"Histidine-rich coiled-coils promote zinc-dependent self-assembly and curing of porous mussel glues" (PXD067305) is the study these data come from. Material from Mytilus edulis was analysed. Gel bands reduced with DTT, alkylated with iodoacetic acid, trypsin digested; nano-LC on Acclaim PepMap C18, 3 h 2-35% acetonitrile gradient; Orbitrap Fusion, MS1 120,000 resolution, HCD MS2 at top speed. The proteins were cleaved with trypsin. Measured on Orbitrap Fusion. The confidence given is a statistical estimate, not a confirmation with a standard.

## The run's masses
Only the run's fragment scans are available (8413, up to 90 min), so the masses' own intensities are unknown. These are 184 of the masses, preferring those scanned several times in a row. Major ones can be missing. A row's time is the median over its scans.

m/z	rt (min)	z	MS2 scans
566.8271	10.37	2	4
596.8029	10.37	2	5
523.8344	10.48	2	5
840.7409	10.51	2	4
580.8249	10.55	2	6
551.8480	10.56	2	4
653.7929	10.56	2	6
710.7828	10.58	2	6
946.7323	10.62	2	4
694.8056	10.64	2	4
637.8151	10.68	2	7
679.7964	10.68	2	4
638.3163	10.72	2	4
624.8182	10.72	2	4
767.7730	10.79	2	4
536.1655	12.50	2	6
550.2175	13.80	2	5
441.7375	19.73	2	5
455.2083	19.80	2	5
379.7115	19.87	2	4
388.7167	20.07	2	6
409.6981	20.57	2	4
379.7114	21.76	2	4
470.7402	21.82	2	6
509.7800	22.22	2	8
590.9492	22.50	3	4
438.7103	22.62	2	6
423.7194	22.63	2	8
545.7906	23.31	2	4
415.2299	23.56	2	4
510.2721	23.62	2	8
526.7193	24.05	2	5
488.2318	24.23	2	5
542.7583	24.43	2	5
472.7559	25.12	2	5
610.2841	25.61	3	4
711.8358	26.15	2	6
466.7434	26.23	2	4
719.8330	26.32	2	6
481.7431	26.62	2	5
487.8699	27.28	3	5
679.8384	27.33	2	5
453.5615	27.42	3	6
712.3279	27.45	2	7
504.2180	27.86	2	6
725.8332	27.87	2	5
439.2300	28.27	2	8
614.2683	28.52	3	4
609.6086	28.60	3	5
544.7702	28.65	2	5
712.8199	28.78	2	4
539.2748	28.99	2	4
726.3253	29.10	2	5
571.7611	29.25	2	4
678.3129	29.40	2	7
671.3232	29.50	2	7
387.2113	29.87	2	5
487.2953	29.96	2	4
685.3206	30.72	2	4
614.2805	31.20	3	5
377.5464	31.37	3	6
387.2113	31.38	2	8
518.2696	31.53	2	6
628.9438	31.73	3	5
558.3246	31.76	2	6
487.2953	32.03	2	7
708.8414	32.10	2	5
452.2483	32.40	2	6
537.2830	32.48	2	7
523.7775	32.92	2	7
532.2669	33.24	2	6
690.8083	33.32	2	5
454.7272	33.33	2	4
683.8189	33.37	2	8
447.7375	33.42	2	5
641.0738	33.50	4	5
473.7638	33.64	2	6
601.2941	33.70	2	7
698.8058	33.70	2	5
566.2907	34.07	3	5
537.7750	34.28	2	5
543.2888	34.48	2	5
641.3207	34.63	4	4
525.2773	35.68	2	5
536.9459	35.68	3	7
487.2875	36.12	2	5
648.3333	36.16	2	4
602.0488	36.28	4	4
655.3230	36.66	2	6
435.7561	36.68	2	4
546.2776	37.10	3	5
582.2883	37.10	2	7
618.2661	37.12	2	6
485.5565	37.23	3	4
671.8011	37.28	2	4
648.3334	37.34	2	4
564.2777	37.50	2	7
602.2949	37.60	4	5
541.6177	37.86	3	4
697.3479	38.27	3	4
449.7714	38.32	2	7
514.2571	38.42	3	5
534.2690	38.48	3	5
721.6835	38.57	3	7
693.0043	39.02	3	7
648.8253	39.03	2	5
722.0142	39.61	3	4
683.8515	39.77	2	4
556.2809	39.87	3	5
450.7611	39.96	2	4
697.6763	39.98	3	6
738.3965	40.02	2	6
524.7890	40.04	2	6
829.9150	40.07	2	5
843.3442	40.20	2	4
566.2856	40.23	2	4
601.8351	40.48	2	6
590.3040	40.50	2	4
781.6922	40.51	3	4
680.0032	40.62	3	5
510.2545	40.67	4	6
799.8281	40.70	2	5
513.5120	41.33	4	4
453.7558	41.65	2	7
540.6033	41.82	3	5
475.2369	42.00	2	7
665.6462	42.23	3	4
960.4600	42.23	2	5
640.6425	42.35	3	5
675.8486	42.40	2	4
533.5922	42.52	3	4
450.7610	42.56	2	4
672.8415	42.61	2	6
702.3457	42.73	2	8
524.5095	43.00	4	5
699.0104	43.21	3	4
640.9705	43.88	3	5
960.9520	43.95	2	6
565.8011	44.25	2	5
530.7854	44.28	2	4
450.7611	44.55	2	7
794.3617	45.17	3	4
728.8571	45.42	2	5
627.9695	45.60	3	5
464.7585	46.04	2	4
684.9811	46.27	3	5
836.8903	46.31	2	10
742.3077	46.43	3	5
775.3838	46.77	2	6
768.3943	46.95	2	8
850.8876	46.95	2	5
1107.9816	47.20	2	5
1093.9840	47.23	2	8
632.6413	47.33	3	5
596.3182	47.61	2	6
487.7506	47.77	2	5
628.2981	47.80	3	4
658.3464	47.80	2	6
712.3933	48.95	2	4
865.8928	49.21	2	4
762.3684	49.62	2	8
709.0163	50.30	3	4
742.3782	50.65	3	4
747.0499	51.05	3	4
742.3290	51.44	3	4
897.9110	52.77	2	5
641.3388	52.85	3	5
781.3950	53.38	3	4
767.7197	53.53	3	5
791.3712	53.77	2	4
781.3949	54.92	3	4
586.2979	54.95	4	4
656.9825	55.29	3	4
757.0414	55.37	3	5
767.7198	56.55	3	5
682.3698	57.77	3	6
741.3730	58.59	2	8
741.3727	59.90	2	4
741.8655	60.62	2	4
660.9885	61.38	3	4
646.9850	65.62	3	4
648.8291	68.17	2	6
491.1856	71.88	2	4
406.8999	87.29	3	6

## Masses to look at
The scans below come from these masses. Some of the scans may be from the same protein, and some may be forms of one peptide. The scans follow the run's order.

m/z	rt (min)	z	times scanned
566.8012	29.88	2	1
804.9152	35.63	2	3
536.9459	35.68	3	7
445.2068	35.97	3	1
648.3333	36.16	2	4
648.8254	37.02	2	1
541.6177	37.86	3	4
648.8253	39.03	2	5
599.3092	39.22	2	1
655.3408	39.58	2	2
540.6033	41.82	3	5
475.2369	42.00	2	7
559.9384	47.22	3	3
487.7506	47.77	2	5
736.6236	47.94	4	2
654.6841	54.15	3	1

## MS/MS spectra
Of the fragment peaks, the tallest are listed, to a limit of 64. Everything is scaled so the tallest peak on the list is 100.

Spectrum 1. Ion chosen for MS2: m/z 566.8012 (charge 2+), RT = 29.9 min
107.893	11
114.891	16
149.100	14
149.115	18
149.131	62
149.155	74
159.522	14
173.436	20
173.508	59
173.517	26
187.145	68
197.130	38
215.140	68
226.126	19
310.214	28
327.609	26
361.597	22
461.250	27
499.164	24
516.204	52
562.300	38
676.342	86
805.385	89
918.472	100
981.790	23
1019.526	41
Putative peptide: ITLENTSAQR - confident
Source protein: Uncharacterized protein (MEDL_48358, A0A8S3TQ41)
Marked peaks: 461.25 = y(4), 562.30 = y(5), 676.34 = y(6), 805.39 = y(7), 918.47 = y(8), 1019.53 = y(9), 215.14 = b(2), 197.13 = b(2)-H2O, 310.21 = b(3)-H2O, 187.15 = a(2)

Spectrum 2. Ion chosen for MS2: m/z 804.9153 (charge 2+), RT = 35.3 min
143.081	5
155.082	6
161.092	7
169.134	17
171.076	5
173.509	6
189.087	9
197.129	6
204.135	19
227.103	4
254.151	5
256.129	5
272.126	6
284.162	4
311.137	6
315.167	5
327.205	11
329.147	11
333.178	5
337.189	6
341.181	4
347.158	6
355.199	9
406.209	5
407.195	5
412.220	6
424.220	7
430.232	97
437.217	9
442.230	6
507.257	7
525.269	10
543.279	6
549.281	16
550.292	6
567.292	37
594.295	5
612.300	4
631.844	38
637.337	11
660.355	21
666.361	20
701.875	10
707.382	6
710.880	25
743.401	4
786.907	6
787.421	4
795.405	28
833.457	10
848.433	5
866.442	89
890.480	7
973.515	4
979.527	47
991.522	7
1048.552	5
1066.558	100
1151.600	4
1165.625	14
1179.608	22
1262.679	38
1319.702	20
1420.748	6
Putative peptide: TSTGPVSIAEVHPEGK - confident
Source protein: Uncharacterized protein (MEDL_48358, A0A8S3TQ41)
Marked peaks: 204.14 = y(2), 333.18 = y(3), 430.23 = y(4), 567.29 = y(5), 666.36 = y(6), 795.41 = y(7), 866.44 = y(8), 979.53 = y(9), 1066.56 = y(10), 1165.63 = y(11), 1262.68 = y(12), 631.84 = y(12)(2+), 1319.70 = y(13), 660.36 = y(13)(2+), 1420.75 = y(14), 710.88 = y(14)(2+), 189.09 = b(2), 347.16 = b(4), 543.28 = b(6), 743.40 = b(8), 1179.61 = b(12), 315.17 = y(3)-H2O, 412.22 = y(4)-H2O, 549.28 = y(5)-H2O, 848.43 = y(8)-H2O, 1048.55 = y(10)-H2O, 701.88 = y(14)-H2O(2+), 171.08 = b(2)-H2O, 272.13 = b(3)-H2O, 329.15 = b(4)-H2O, 525.27 = b(6)-H2O, 612.30 = b(7)-H2O, 161.09 = a(2), 155.08 = internal GP, 169.13 = internal PV-CO, 197.13 = internal PV, 227.10 = internal PE, 254.15 = internal GPV, 256.13 = internal TGP, 284.16 = internal PVS, 355.20 = internal TGPV, 437.22 = internal AEVH

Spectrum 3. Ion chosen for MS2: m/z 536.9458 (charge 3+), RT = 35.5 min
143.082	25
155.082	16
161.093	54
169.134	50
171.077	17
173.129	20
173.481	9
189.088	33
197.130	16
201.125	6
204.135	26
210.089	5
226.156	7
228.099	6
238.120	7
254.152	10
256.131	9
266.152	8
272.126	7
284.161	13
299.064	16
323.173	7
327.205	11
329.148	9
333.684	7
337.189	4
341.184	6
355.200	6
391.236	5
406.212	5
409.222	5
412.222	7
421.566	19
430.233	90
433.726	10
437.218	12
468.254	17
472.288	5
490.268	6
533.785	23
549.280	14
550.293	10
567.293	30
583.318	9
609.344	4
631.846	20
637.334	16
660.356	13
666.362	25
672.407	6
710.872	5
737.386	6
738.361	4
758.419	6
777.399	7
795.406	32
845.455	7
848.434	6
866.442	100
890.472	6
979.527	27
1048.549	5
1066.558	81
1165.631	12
The same neutral mass as scan 2, in a different charge state and at about the same time. Recurring here: scan 2's y(6), y(7), y(8), y(9), y(10), y(11), y(12)(2+) and y(13)(2+).
Putative peptide: TSTGPVSIAEVHPEGK - confident
Source protein: Uncharacterized protein (MEDL_48358, A0A8S3TQ41)
Marked peaks: 204.14 = y(2), 430.23 = y(4), 567.29 = y(5), 666.36 = y(6), 333.68 = y(6)(2+), 795.41 = y(7), 866.44 = y(8), 433.73 = y(8)(2+), 979.53 = y(9), 490.27 = y(9)(2+), 1066.56 = y(10), 533.79 = y(10)(2+), 1165.63 = y(11), 583.32 = y(11)(2+), 631.85 = y(12)(2+), 660.36 = y(13)(2+), 189.09 = b(2), 412.22 = y(4)-H2O, 549.28 = y(5)-H2O, 777.40 = y(7)-H2O, 848.43 = y(8)-H2O, 1048.55 = y(10)-H2O, 171.08 = b(2)-H2O, 272.13 = b(3)-H2O, 329.15 = b(4)-H2O, 161.09 = a(2), 155.08 = internal GP, 169.13 = internal PV-CO, 173.13 = internal SI-CO, 197.13 = internal PV, 201.13 = internal SI, 238.12 = internal TGP-H2O, 254.15 = internal GPV, 256.13 = internal TGP, 266.15 = internal PVS-H2O, 284.16 = internal PVS, 341.18 = internal GPVS, 355.20 = internal TGPV, 437.22 = internal AEVH

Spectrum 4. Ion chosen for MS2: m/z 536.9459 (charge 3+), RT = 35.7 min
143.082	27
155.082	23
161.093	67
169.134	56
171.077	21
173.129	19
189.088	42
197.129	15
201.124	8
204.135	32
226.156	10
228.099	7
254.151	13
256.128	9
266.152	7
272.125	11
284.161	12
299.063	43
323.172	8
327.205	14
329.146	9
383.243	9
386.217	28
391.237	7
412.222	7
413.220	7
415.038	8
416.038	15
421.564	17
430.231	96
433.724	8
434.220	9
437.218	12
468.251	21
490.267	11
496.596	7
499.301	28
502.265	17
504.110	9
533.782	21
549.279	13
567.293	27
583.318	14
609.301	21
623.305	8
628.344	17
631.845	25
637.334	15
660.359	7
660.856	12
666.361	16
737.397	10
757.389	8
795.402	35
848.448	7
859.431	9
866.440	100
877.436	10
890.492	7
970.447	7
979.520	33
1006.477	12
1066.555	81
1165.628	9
Same neutral mass as scan 2, in a different charge state and at about the same time. The peaks in common include scan 2's y(6), y(7), y(8), y(9), y(10), y(11), y(12)(2+) and y(13)(2+).
Putative peptide: TSTGPVSIAEVHPEGK - confident
Source protein: Uncharacterized protein (MEDL_48358, A0A8S3TQ41)
Marked peaks: 204.14 = y(2), 430.23 = y(4), 567.29 = y(5), 666.36 = y(6), 795.40 = y(7), 866.44 = y(8), 433.72 = y(8)(2+), 979.52 = y(9), 490.27 = y(9)(2+), 1066.56 = y(10), 533.78 = y(10)(2+), 1165.63 = y(11), 583.32 = y(11)(2+), 631.85 = y(12)(2+), 660.36 = y(13)(2+), 189.09 = b(2), 412.22 = y(4)-H2O, 549.28 = y(5)-H2O, 171.08 = b(2)-H2O, 272.13 = b(3)-H2O, 329.15 = b(4)-H2O, 161.09 = a(2), 155.08 = internal GP, 169.13 = internal PV-CO, 173.13 = internal SI-CO, 197.13 = internal PV, 201.12 = internal SI, 254.15 = internal GPV, 256.13 = internal TGP, 266.15 = internal PVS-H2O, 284.16 = internal PVS, 437.22 = internal AEVH

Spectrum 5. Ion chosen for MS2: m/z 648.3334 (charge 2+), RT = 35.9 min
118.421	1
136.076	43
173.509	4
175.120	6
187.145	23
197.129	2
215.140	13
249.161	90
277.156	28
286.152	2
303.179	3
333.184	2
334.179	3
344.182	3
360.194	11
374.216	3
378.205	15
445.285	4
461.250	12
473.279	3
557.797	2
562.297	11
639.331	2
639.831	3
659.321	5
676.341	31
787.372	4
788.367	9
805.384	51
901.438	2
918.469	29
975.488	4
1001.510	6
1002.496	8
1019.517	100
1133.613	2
Against scan 1, the neutral mass is about 163.06 Da heavier. The peaks in common include scan 1's y(4), y(5), y(6), y(7), y(8) and y(9). Moved by the same mass: scan 1's b(2) to 378.21 (b(3) here).
Putative peptide: YITLENTSAQR - confident
Source protein: Uncharacterized protein (MEDL_48358, A0A8S3TQ41)
Marked peaks: 175.12 = y(1), 303.18 = y(2), 374.22 = y(3), 461.25 = y(4), 562.30 = y(5), 676.34 = y(6), 805.38 = y(7), 918.47 = y(8), 1019.52 = y(9), 277.16 = b(2), 378.21 = b(3), 286.15 = y(2)-NH3, 787.37 = y(7)-H2O, 901.44 = y(8)-NH3, 1001.51 = y(9)-H2O, 1002.50 = y(9)-NH3, 557.80 = y(10)-H2O(2+), 360.19 = b(3)-H2O, 473.28 = b(4)-H2O, 975.49 = b(9)-H2O, 249.16 = a(2), 639.33 = p-H2O(2+), 187.15 = internal IT-CO, 197.13 = internal IT-H2O, 215.14 = internal IT, 344.18 = internal TLE, 136.08 = imm(Y)

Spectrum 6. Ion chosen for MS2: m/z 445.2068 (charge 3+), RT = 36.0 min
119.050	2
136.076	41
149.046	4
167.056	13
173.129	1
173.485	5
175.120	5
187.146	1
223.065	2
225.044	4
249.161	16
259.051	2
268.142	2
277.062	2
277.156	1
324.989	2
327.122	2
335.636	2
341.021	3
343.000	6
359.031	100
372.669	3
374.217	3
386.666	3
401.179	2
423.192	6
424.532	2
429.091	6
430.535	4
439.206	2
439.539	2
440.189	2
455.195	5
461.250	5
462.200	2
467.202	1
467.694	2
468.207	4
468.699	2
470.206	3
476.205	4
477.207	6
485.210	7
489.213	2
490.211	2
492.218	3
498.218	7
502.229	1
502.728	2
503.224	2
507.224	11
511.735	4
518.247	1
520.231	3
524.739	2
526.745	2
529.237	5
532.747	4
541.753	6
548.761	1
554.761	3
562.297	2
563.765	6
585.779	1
Relative to scan 5, this peptide measures about 37.95 Da heavier. Shared peaks include scan 5's b(2), y(1), y(3), y(4) and y(5).
Putative peptide: YITLENTSAQR and a calcium ion in place of two protons (+37.947 Da), position not fixed by the fragments - possible
Source protein: Uncharacterized protein (MEDL_48358, A0A8S3TQ41), if the peptide is right
Marked peaks: 175.12 = y(1), 374.22 = y(3), 461.25 = y(4), 562.30 = y(5), 529.24 = y(9)(2+), 585.78 = y(10)(2+), 277.16 = b(2), 520.23 = y(9)-H2O(2+), 249.16 = a(2), 439.21 = p-H2O(3+), 439.54 = p-NH3(3+), 136.08 = imm(Y)

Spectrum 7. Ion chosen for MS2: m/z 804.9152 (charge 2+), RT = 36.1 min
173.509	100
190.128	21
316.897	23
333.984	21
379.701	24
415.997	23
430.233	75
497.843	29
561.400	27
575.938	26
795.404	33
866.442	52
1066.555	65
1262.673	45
The same neutral mass as scan 4, at another charge and at about the same time. Recurring here: scan 4's y(4), y(7), y(8) and y(10).
Putative peptide: TSTGPVSIAEVHPEGK - probable
Source protein: Uncharacterized protein (MEDL_48358, A0A8S3TQ41)
Marked peaks: 430.23 = y(4), 795.40 = y(7), 866.44 = y(8), 1066.56 = y(10), 1262.67 = y(12)

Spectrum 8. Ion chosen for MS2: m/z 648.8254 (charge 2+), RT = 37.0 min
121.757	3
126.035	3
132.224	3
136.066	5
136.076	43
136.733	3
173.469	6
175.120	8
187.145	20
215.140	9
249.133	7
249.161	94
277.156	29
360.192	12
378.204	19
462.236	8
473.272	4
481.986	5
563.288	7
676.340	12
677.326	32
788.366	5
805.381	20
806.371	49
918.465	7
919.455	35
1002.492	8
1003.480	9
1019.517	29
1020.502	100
Against scan 5, the neutral mass is about 0.98 Da heavier. Shared peaks include that scan's b(2), b(3) and y(1). Moved by the same mass: scan 5's y(4) to 462.24, y(5) to 563.29, y(6) to 677.33, y(7) to 806.37, y(8) to 919.46.
Putative peptide: YITLENTSAQ(deam)R - probable
Source protein: Uncharacterized protein (MEDL_48358, A0A8S3TQ41)
Marked peaks: 175.12 = y(1), 462.24 = y(4), 563.29 = y(5), 677.33 = y(6), 806.37 = y(7), 919.46 = y(8), 1020.50 = y(9), 277.16 = b(2), 378.20 = b(3), 788.37 = y(7)-H2O, 1002.49 = y(9)-H2O, 1003.48 = y(9)-NH3, 360.19 = b(3)-H2O, 473.27 = b(4)-H2O, 249.16 = a(2), 187.15 = internal IT-CO, 215.14 = internal IT, 136.08 = imm(Y)

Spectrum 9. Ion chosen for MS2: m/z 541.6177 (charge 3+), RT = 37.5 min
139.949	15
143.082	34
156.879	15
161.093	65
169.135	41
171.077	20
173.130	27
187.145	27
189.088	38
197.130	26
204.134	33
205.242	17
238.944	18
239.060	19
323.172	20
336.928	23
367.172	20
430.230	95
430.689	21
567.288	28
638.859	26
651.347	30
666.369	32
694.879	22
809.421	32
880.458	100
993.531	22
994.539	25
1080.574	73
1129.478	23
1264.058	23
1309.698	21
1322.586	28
Against scan 2, this peptide measures about 14.02 Da heavier. Shared peaks include that scan's b(2), y(2), y(4), y(5) and y(6). Moved by the same mass, divided by the ion's charge: that scan's y(7) to 809.42, y(8) to 880.46, y(9) to 993.53, y(10) to 1080.57, y(12)(2+) to 638.86.
Putative peptide: TSTGPVSIAE(me)VHPEGK - probable
Source protein: Uncharacterized protein (MEDL_48358, A0A8S3TQ41)
Marked peaks: 204.13 = y(2), 430.23 = y(4), 567.29 = y(5), 666.37 = y(6), 809.42 = y(7), 880.46 = y(8), 993.53 = y(9), 1080.57 = y(10), 638.86 = y(12)(2+), 189.09 = b(2), 171.08 = b(2)-H2O, 161.09 = a(2), 169.14 = internal PV-CO, 197.13 = internal PV, 994.54 = y(9) 13C

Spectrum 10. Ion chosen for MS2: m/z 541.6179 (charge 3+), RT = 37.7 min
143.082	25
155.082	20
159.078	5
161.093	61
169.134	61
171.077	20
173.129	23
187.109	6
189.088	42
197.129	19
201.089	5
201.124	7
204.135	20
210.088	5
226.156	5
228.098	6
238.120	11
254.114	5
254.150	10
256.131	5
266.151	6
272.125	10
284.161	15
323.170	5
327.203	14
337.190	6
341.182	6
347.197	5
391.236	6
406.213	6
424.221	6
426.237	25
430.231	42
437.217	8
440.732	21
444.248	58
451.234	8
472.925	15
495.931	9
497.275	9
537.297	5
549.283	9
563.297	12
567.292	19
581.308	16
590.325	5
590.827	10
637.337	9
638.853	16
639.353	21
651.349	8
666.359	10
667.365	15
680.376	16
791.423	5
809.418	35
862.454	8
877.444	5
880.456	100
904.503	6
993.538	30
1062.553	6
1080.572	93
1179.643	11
Same precursor as scan 9 and at about the same time. A modification may sit on another residue here, which would move the fragments between the two sites. The peaks in common include scan 9's b(2), y(2), y(7), y(8), y(9), y(10) and y(12)(2+).
Putative peptide: TSTGPVSIAEVHPE(me)GK - probable
Source protein: Uncharacterized protein (MEDL_48358, A0A8S3TQ41)
Marked peaks: 204.14 = y(2), 347.20 = y(3), 444.25 = y(4), 581.31 = y(5), 680.38 = y(6), 809.42 = y(7), 880.46 = y(8), 440.73 = y(8)(2+), 993.54 = y(9), 497.28 = y(9)(2+), 1080.57 = y(10), 1179.64 = y(11), 590.33 = y(11)(2+), 638.85 = y(12)(2+), 667.37 = y(13)(2+), 189.09 = b(2), 187.11 = y(2)-NH3, 426.24 = y(4)-H2O, 563.30 = y(5)-H2O, 862.45 = y(8)-H2O, 171.08 = b(2)-H2O, 272.13 = b(3)-H2O, 161.09 = a(2), 155.08 = internal GP, 159.08 = internal TG, 169.13 = internal PV-CO, 173.13 = internal SI-CO, 197.13 = internal PV, 201.09 = internal AE, 201.12 = internal SI, 238.12 = internal TGP-H2O, 254.15 = internal GPV, 256.13 = internal TGP, 266.15 = internal PVS-H2O, 284.16 = internal PVS, 341.18 = internal GPVS, 437.22 = internal AEVH, 639.35 = y(12)(2+) 13C

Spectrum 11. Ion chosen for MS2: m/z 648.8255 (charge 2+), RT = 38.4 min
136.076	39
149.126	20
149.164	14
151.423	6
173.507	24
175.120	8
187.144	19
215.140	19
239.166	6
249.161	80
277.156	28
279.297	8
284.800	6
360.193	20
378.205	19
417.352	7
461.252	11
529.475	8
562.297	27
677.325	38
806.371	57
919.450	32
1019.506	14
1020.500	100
The same precursor as scan 8. A modification may sit on another residue here, which would move the fragments between the two sites. The peaks in common include scan 8's b(2), b(3), y(1), y(6), y(7), y(8) and y(9).
Putative peptide: YITLEN(deam)TSAQR - confident
Source protein: Uncharacterized protein (MEDL_48358, A0A8S3TQ41)
Marked peaks: 175.12 = y(1), 461.25 = y(4), 562.30 = y(5), 677.33 = y(6), 806.37 = y(7), 919.45 = y(8), 1020.50 = y(9), 277.16 = b(2), 378.21 = b(3), 360.19 = b(3)-H2O, 249.16 = a(2), 187.14 = internal IT-CO, 215.14 = internal IT, 136.08 = imm(Y)

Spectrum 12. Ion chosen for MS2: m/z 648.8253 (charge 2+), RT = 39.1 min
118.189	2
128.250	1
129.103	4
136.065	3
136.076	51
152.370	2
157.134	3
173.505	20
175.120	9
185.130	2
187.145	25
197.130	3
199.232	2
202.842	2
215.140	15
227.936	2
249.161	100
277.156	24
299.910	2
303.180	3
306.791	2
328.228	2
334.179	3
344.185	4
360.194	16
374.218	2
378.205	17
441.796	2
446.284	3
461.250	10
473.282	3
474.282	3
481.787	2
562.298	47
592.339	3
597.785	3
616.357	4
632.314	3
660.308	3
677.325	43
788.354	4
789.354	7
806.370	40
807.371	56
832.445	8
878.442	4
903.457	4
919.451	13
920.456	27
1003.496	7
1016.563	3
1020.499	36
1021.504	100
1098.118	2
The same precursor as scan 8, but 2 min later. A modification may sit on another residue here, which would move the fragments between the two sites. Recurring here: that scan's b(2), b(3), y(1), y(6), y(7), y(8) and y(9).
Putative peptide: YITLEN(deam)TSAQR - confident
Source protein: Uncharacterized protein (MEDL_48358, A0A8S3TQ41)
Marked peaks: 175.12 = y(1), 303.18 = y(2), 374.22 = y(3), 461.25 = y(4), 562.30 = y(5), 677.33 = y(6), 806.37 = y(7), 919.45 = y(8), 1020.50 = y(9), 277.16 = b(2), 378.21 = b(3), 788.35 = y(7)-H2O, 360.19 = b(3)-H2O, 473.28 = b(4)-H2O, 249.16 = a(2), 187.15 = internal IT-CO, 197.13 = internal IT-H2O, 215.14 = internal IT, 328.23 = internal ITL, 344.19 = internal TLE, 136.08 = imm(Y)

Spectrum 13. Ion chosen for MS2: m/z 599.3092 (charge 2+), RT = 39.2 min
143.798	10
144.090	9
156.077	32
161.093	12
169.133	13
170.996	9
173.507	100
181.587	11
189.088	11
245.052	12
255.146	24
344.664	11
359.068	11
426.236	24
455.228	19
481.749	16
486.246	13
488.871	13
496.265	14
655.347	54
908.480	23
Against scan 3, the neutral mass is about 411.21 Da lighter. The peaks in common include that scan's b(2). Shifted by that mass, divided by the ion's charge: scan 3's y(5) to 156.08 (y(1) here), y(6) to 255.15 (y(2) here), y(8) to 455.23 (y(4) here), y(10) to 655.35 (y(6) here), y(12)(2+) to 426.24 (y(8)(2+) here).
Putative peptide: TSTGPVSIAEVH - confident
Source protein: Uncharacterized protein (MEDL_48358, A0A8S3TQ41)
Marked peaks: 156.08 = y(1), 255.15 = y(2), 455.23 = y(4), 655.35 = y(6), 426.24 = y(8)(2+), 908.48 = y(9), 189.09 = b(2), 496.27 = y(10)-H2O(2+), 161.09 = a(2)

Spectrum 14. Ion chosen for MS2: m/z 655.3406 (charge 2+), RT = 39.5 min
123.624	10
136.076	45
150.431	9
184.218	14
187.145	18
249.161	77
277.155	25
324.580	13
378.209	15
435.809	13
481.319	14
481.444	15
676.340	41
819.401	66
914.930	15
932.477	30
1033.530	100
Putative peptide: YITLE(me)NTSAQR - possible
Source protein: Uncharacterized protein (MEDL_48358, A0A8S3TQ41), if the peptide is right
Marked peaks: 676.34 = y(6), 819.40 = y(7), 932.48 = y(8), 1033.53 = y(9), 277.16 = b(2), 378.21 = b(3), 249.16 = a(2), 136.08 = imm(Y)

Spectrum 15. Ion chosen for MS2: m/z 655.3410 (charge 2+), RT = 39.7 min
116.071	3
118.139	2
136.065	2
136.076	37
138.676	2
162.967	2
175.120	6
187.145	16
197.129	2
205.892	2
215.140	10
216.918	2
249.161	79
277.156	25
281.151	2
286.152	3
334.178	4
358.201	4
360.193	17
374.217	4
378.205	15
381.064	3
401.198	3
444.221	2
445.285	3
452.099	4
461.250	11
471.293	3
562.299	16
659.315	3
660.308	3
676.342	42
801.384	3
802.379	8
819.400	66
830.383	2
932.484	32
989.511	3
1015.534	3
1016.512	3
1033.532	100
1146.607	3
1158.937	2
Relative to scan 5, the neutral mass is about 14.02 Da heavier. The peaks in common include scan 5's b(2), b(3), y(1), y(3), y(4), y(5) and y(6). Shifted by that mass: that scan's y(7) to 819.40, y(8) to 932.48, y(9) to 1033.53.
Putative peptide: YITLE(me)NTSAQR - probable
Source protein: Uncharacterized protein (MEDL_48358, A0A8S3TQ41)
Marked peaks: 175.12 = y(1), 374.22 = y(3), 461.25 = y(4), 562.30 = y(5), 676.34 = y(6), 819.40 = y(7), 932.48 = y(8), 1033.53 = y(9), 277.16 = b(2), 378.21 = b(3), 286.15 = y(2)-NH3, 444.22 = y(4)-NH3, 659.32 = y(6)-NH3, 801.38 = y(7)-H2O, 802.38 = y(7)-NH3, 401.20 = y(7)-H2O(2+), 1016.51 = y(9)-NH3, 360.19 = b(3)-H2O, 249.16 = a(2), 187.15 = internal IT-CO, 197.13 = internal IT-H2O, 215.14 = internal IT, 358.20 = internal TLE(me), 136.08 = imm(Y)

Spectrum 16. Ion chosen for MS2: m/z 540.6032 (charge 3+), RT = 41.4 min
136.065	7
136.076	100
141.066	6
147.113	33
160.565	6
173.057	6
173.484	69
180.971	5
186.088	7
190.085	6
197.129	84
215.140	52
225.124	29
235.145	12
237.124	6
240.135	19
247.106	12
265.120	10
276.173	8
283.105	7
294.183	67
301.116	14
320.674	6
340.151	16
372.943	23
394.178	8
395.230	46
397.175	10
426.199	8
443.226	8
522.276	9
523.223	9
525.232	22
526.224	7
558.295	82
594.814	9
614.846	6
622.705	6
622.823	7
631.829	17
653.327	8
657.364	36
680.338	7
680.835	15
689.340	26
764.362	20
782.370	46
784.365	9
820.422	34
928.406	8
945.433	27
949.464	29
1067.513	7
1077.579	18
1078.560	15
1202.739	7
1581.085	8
Putative peptide: ELDGQKEYVYTFK - confident
Source protein: Uncharacterized protein (MEDL_48358, A0A8S3TQ41)
Marked peaks: 147.11 = y(1), 294.18 = y(2), 395.23 = y(3), 558.30 = y(4), 657.36 = y(5), 820.42 = y(6), 949.46 = y(7), 631.83 = y(10)(2+), 689.34 = y(11)(2+), 276.17 = y(2)-H2O, 320.67 = y(5)-NH3(2+), 622.82 = y(10)-H2O(2+), 680.34 = y(11)-H2O(2+), 225.12 = b(2)-H2O, 340.15 = b(3)-H2O, 397.18 = b(4)-H2O, 525.23 = b(5)-H2O, 653.33 = b(6)-H2O, 782.37 = b(7)-H2O, 945.43 = b(8)-H2O, 215.14 = a(2), 173.06 = internal DG, 186.09 = internal GQ, 237.12 = internal YT-CO, 247.11 = internal YT-H2O, 265.12 = internal YT, 301.12 = internal DGQ, 443.23 = internal GQKE, 136.08 = imm(Y)

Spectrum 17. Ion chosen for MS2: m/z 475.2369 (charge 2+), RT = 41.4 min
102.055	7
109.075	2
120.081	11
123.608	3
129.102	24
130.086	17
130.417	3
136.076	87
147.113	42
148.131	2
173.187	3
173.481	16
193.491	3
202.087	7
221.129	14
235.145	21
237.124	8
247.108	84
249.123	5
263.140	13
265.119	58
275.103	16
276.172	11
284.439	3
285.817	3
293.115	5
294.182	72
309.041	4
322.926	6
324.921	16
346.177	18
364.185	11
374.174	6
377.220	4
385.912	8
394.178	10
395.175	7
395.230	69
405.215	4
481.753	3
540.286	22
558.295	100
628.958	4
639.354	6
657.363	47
Against scan 16, this peptide measures about 670.33 Da lighter. Recurring here: that scan's y(1), y(2), y(3), y(4) and y(5).
Putative peptide: EYVYTFK - probable
Source protein: Uncharacterized protein (MEDL_48358, A0A8S3TQ41)
Marked peaks: 147.11 = y(1), 294.18 = y(2), 395.23 = y(3), 558.30 = y(4), 657.36 = y(5), 293.12 = b(2), 129.10 = y(1)-H2O, 130.09 = y(1)-NH3, 276.17 = y(2)-H2O, 377.22 = y(3)-H2O, 540.29 = y(4)-H2O, 639.35 = y(5)-H2O, 275.10 = b(2)-H2O, 374.17 = b(3)-H2O, 102.06 = a(1), 265.12 = a(2), 364.19 = a(3), 221.13 = internal TF-CO, 235.15 = internal YV-CO, 249.12 = internal TF, 263.14 = internal YV, 120.08 = imm(F), 136.08 = imm(Y)

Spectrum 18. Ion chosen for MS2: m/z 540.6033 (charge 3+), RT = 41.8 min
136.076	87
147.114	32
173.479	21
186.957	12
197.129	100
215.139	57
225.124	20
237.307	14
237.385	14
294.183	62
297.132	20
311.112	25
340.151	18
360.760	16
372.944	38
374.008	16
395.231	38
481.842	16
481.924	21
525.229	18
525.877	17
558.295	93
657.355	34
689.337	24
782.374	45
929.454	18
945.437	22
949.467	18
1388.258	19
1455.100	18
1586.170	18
Same precursor as scan 16 and at about the same time. Shared peaks include scan 16's y(1), y(2), y(3), y(4), y(7) and y(11)(2+).
Putative peptide: ELDGQKEYVYTFK - confident
Source protein: Uncharacterized protein (MEDL_48358, A0A8S3TQ41)
Marked peaks: 147.11 = y(1), 294.18 = y(2), 395.23 = y(3), 558.30 = y(4), 949.47 = y(7), 689.34 = y(11)(2+), 225.12 = b(2)-H2O, 340.15 = b(3)-H2O, 525.23 = b(5)-H2O, 782.37 = b(7)-H2O, 945.44 = b(8)-H2O, 215.14 = a(2), 136.08 = imm(Y)

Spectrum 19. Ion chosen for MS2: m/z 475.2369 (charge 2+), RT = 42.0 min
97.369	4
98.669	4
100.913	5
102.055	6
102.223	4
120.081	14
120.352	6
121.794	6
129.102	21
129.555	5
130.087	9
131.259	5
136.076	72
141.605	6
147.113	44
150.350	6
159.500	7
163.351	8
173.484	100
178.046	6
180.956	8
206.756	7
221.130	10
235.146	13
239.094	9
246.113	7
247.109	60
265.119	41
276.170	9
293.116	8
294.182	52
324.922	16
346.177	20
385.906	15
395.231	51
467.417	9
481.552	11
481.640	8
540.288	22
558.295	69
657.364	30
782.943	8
The same precursor as scan 17. The peaks in common include that scan's b(2), y(1), y(2), y(3), y(4) and y(5).
Putative peptide: EYVYTFK - probable
Source protein: Uncharacterized protein (MEDL_48358, A0A8S3TQ41)
Marked peaks: 147.11 = y(1), 294.18 = y(2), 395.23 = y(3), 558.30 = y(4), 657.36 = y(5), 293.12 = b(2), 129.10 = y(1)-H2O, 130.09 = y(1)-NH3, 276.17 = y(2)-H2O, 540.29 = y(4)-H2O, 102.06 = a(1), 265.12 = a(2), 120.08 = imm(F), 136.08 = imm(Y)

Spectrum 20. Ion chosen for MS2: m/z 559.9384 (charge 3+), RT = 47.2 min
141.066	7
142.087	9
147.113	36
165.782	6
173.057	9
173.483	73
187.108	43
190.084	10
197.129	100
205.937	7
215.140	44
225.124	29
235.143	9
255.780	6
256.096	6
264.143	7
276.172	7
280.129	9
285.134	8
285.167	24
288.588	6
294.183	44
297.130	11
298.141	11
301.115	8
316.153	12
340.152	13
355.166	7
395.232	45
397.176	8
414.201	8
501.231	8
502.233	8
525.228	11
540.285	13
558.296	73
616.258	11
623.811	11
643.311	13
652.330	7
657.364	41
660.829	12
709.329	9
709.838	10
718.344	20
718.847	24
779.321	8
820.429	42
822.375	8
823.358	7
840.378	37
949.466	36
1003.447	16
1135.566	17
Relative to scan 18, the neutral mass is about 58.01 Da heavier. The peaks in common include that scan's y(1), y(2), y(3), y(4) and y(7). Moved by the same mass, divided by the ion's charge: scan 18's y(11)(2+) to 718.34.
Putative peptide: ELDGQK(cm)EYVYTFK - likely
Source protein: Uncharacterized protein (MEDL_48358, A0A8S3TQ41), if the peptide is right
Marked peaks: 147.11 = y(1), 294.18 = y(2), 395.23 = y(3), 558.30 = y(4), 657.36 = y(5), 820.43 = y(6), 949.47 = y(7), 1135.57 = y(8), 660.83 = y(10)(2+), 718.34 = y(11)(2+), 276.17 = y(2)-H2O, 540.29 = y(4)-H2O, 623.81 = y(9)-NH3(2+), 709.84 = y(11)-NH3(2+), 225.12 = b(2)-H2O, 340.15 = b(3)-H2O, 397.18 = b(4)-H2O, 525.23 = b(5)-H2O, 840.38 = b(7)-H2O, 1003.45 = b(8)-H2O, 215.14 = a(2), 173.06 = internal DG, 298.14 = internal K(cm)E-H2O, 301.12 = internal DGQ, 316.15 = internal K(cm)E, 414.20 = internal LDGQ, 501.23 = internal GQK(cm)E, 718.85 = y(11)(2+) 13C

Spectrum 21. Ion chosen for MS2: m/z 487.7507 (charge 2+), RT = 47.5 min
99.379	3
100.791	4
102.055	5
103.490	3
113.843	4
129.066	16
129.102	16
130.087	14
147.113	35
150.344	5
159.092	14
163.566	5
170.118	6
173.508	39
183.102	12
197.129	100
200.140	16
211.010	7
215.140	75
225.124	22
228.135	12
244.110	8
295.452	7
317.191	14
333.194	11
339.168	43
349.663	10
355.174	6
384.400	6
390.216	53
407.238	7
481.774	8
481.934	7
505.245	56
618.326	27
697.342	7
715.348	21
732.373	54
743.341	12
Putative peptide: EINLDGWK - confident
Source protein: Uncharacterized protein (MEDL_48358, A0A8S3TQ41)
Marked peaks: 147.11 = y(1), 333.19 = y(2), 390.22 = y(3), 505.25 = y(4), 618.33 = y(5), 732.37 = y(6), 129.10 = y(1)-H2O, 130.09 = y(1)-NH3, 715.35 = y(6)-NH3, 225.12 = b(2)-H2O, 339.17 = b(3)-H2O, 102.06 = a(1), 215.14 = a(2), 200.14 = internal IN-CO, 228.14 = internal IN, 244.11 = internal GW, 159.09 = imm(W)

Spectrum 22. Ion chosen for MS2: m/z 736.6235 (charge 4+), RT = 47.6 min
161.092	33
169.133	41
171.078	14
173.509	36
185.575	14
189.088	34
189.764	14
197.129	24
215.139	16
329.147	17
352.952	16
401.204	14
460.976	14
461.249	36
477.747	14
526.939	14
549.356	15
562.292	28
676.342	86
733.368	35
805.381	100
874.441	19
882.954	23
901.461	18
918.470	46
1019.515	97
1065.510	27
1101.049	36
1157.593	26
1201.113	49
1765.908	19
Putative peptide: TSTGPVSIAEVHPEGK(cm)YITLENTSAQR - unlikely
Source protein: Uncharacterized protein (MEDL_48358, A0A8S3TQ41), if the peptide is right
Marked peaks: 461.25 = y(4), 562.29 = y(5), 676.34 = y(6), 805.38 = y(7), 918.47 = y(8), 1019.52 = y(9), 882.95 = y(15)(2+), 1101.05 = y(19)(2+), 1157.59 = y(20)(2+), 1201.11 = y(21)(2+), 189.09 = b(2), 874.44 = y(15)-NH3(2+), 171.08 = b(2)-H2O, 329.15 = b(4)-H2O, 161.09 = a(2), 169.13 = internal PV-CO, 197.13 = internal PV, 215.14 = internal IT, 401.20 = internal SIAE

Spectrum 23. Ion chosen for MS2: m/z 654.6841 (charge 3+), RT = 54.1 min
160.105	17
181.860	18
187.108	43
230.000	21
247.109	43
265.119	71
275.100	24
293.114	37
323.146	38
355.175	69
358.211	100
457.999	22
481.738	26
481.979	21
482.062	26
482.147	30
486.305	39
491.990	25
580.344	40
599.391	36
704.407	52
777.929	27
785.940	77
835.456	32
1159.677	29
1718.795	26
Putative peptide: EYVYTFK(cm)NFILKPNK - likely
Source protein: Uncharacterized protein (MEDL_48358, A0A8S3TQ41), if the peptide is right
Marked peaks: 358.21 = y(3), 486.31 = y(4), 599.39 = y(5), 1159.68 = y(9), 580.34 = y(9)(2+), 704.41 = y(11)(2+), 785.94 = y(12)(2+), 293.11 = b(2), 275.10 = b(2)-H2O, 265.12 = a(2)

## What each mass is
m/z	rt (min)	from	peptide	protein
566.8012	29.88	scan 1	ITLENTSAQR	Uncharacterized protein (A0A8S3TQ41)
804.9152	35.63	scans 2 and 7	TSTGPVSIAEVHPEGK	Uncharacterized protein (A0A8S3TQ41)
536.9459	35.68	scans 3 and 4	TSTGPVSIAEVHPEGK	Uncharacterized protein (A0A8S3TQ41)
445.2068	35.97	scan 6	YITLENTSAQR with a calcium ion in place of two protons (+37.947 Da); the site is not settled (uncertain)	Uncharacterized protein (A0A8S3TQ41), if the peptide is right
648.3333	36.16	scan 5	YITLENTSAQR	Uncharacterized protein (A0A8S3TQ41)
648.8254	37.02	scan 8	YITLENTSAQ(deam)R	Uncharacterized protein (A0A8S3TQ41)
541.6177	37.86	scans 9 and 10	TSTGPVSIAE(me)VHPEGK	Uncharacterized protein (A0A8S3TQ41)
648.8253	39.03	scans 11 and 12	YITLEN(deam)TSAQR	Uncharacterized protein (A0A8S3TQ41)
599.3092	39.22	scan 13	TSTGPVSIAEVH	Uncharacterized protein (A0A8S3TQ41)
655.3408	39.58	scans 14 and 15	YITLE(me)NTSAQR	Uncharacterized protein (A0A8S3TQ41)
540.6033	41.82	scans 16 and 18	ELDGQKEYVYTFK	Uncharacterized protein (A0A8S3TQ41)
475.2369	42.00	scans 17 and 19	EYVYTFK	Uncharacterized protein (A0A8S3TQ41)
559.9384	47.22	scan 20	ELDGQK(cm)EYVYTFK (uncertain)	Uncharacterized protein (A0A8S3TQ41), if the peptide is right
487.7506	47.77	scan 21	EINLDGWK	Uncharacterized protein (A0A8S3TQ41)
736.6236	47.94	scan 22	TSTGPVSIAEVHPEGK(cm)YITLENTSAQR (only a guess)	Uncharacterized protein (A0A8S3TQ41), if the peptide is right
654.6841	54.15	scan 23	EYVYTFK(cm)NFILKPNK (uncertain)	Uncharacterized protein (A0A8S3TQ41), if the peptide is right

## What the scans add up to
- Scans 1, 2, 3, 4, 5, 7, 8, 9, 10, 11, 12, 13, 15, 16, 17, 18, 19 and 21: 7 peptides of Uncharacterized protein (MEDL_48358, A0A8S3TQ41). These scans cover residues 1207-1233, 1235-1242 and 1246-1258 of its 1320 residues. Scans 6, 14, 20, 22 and 23 may belong here too.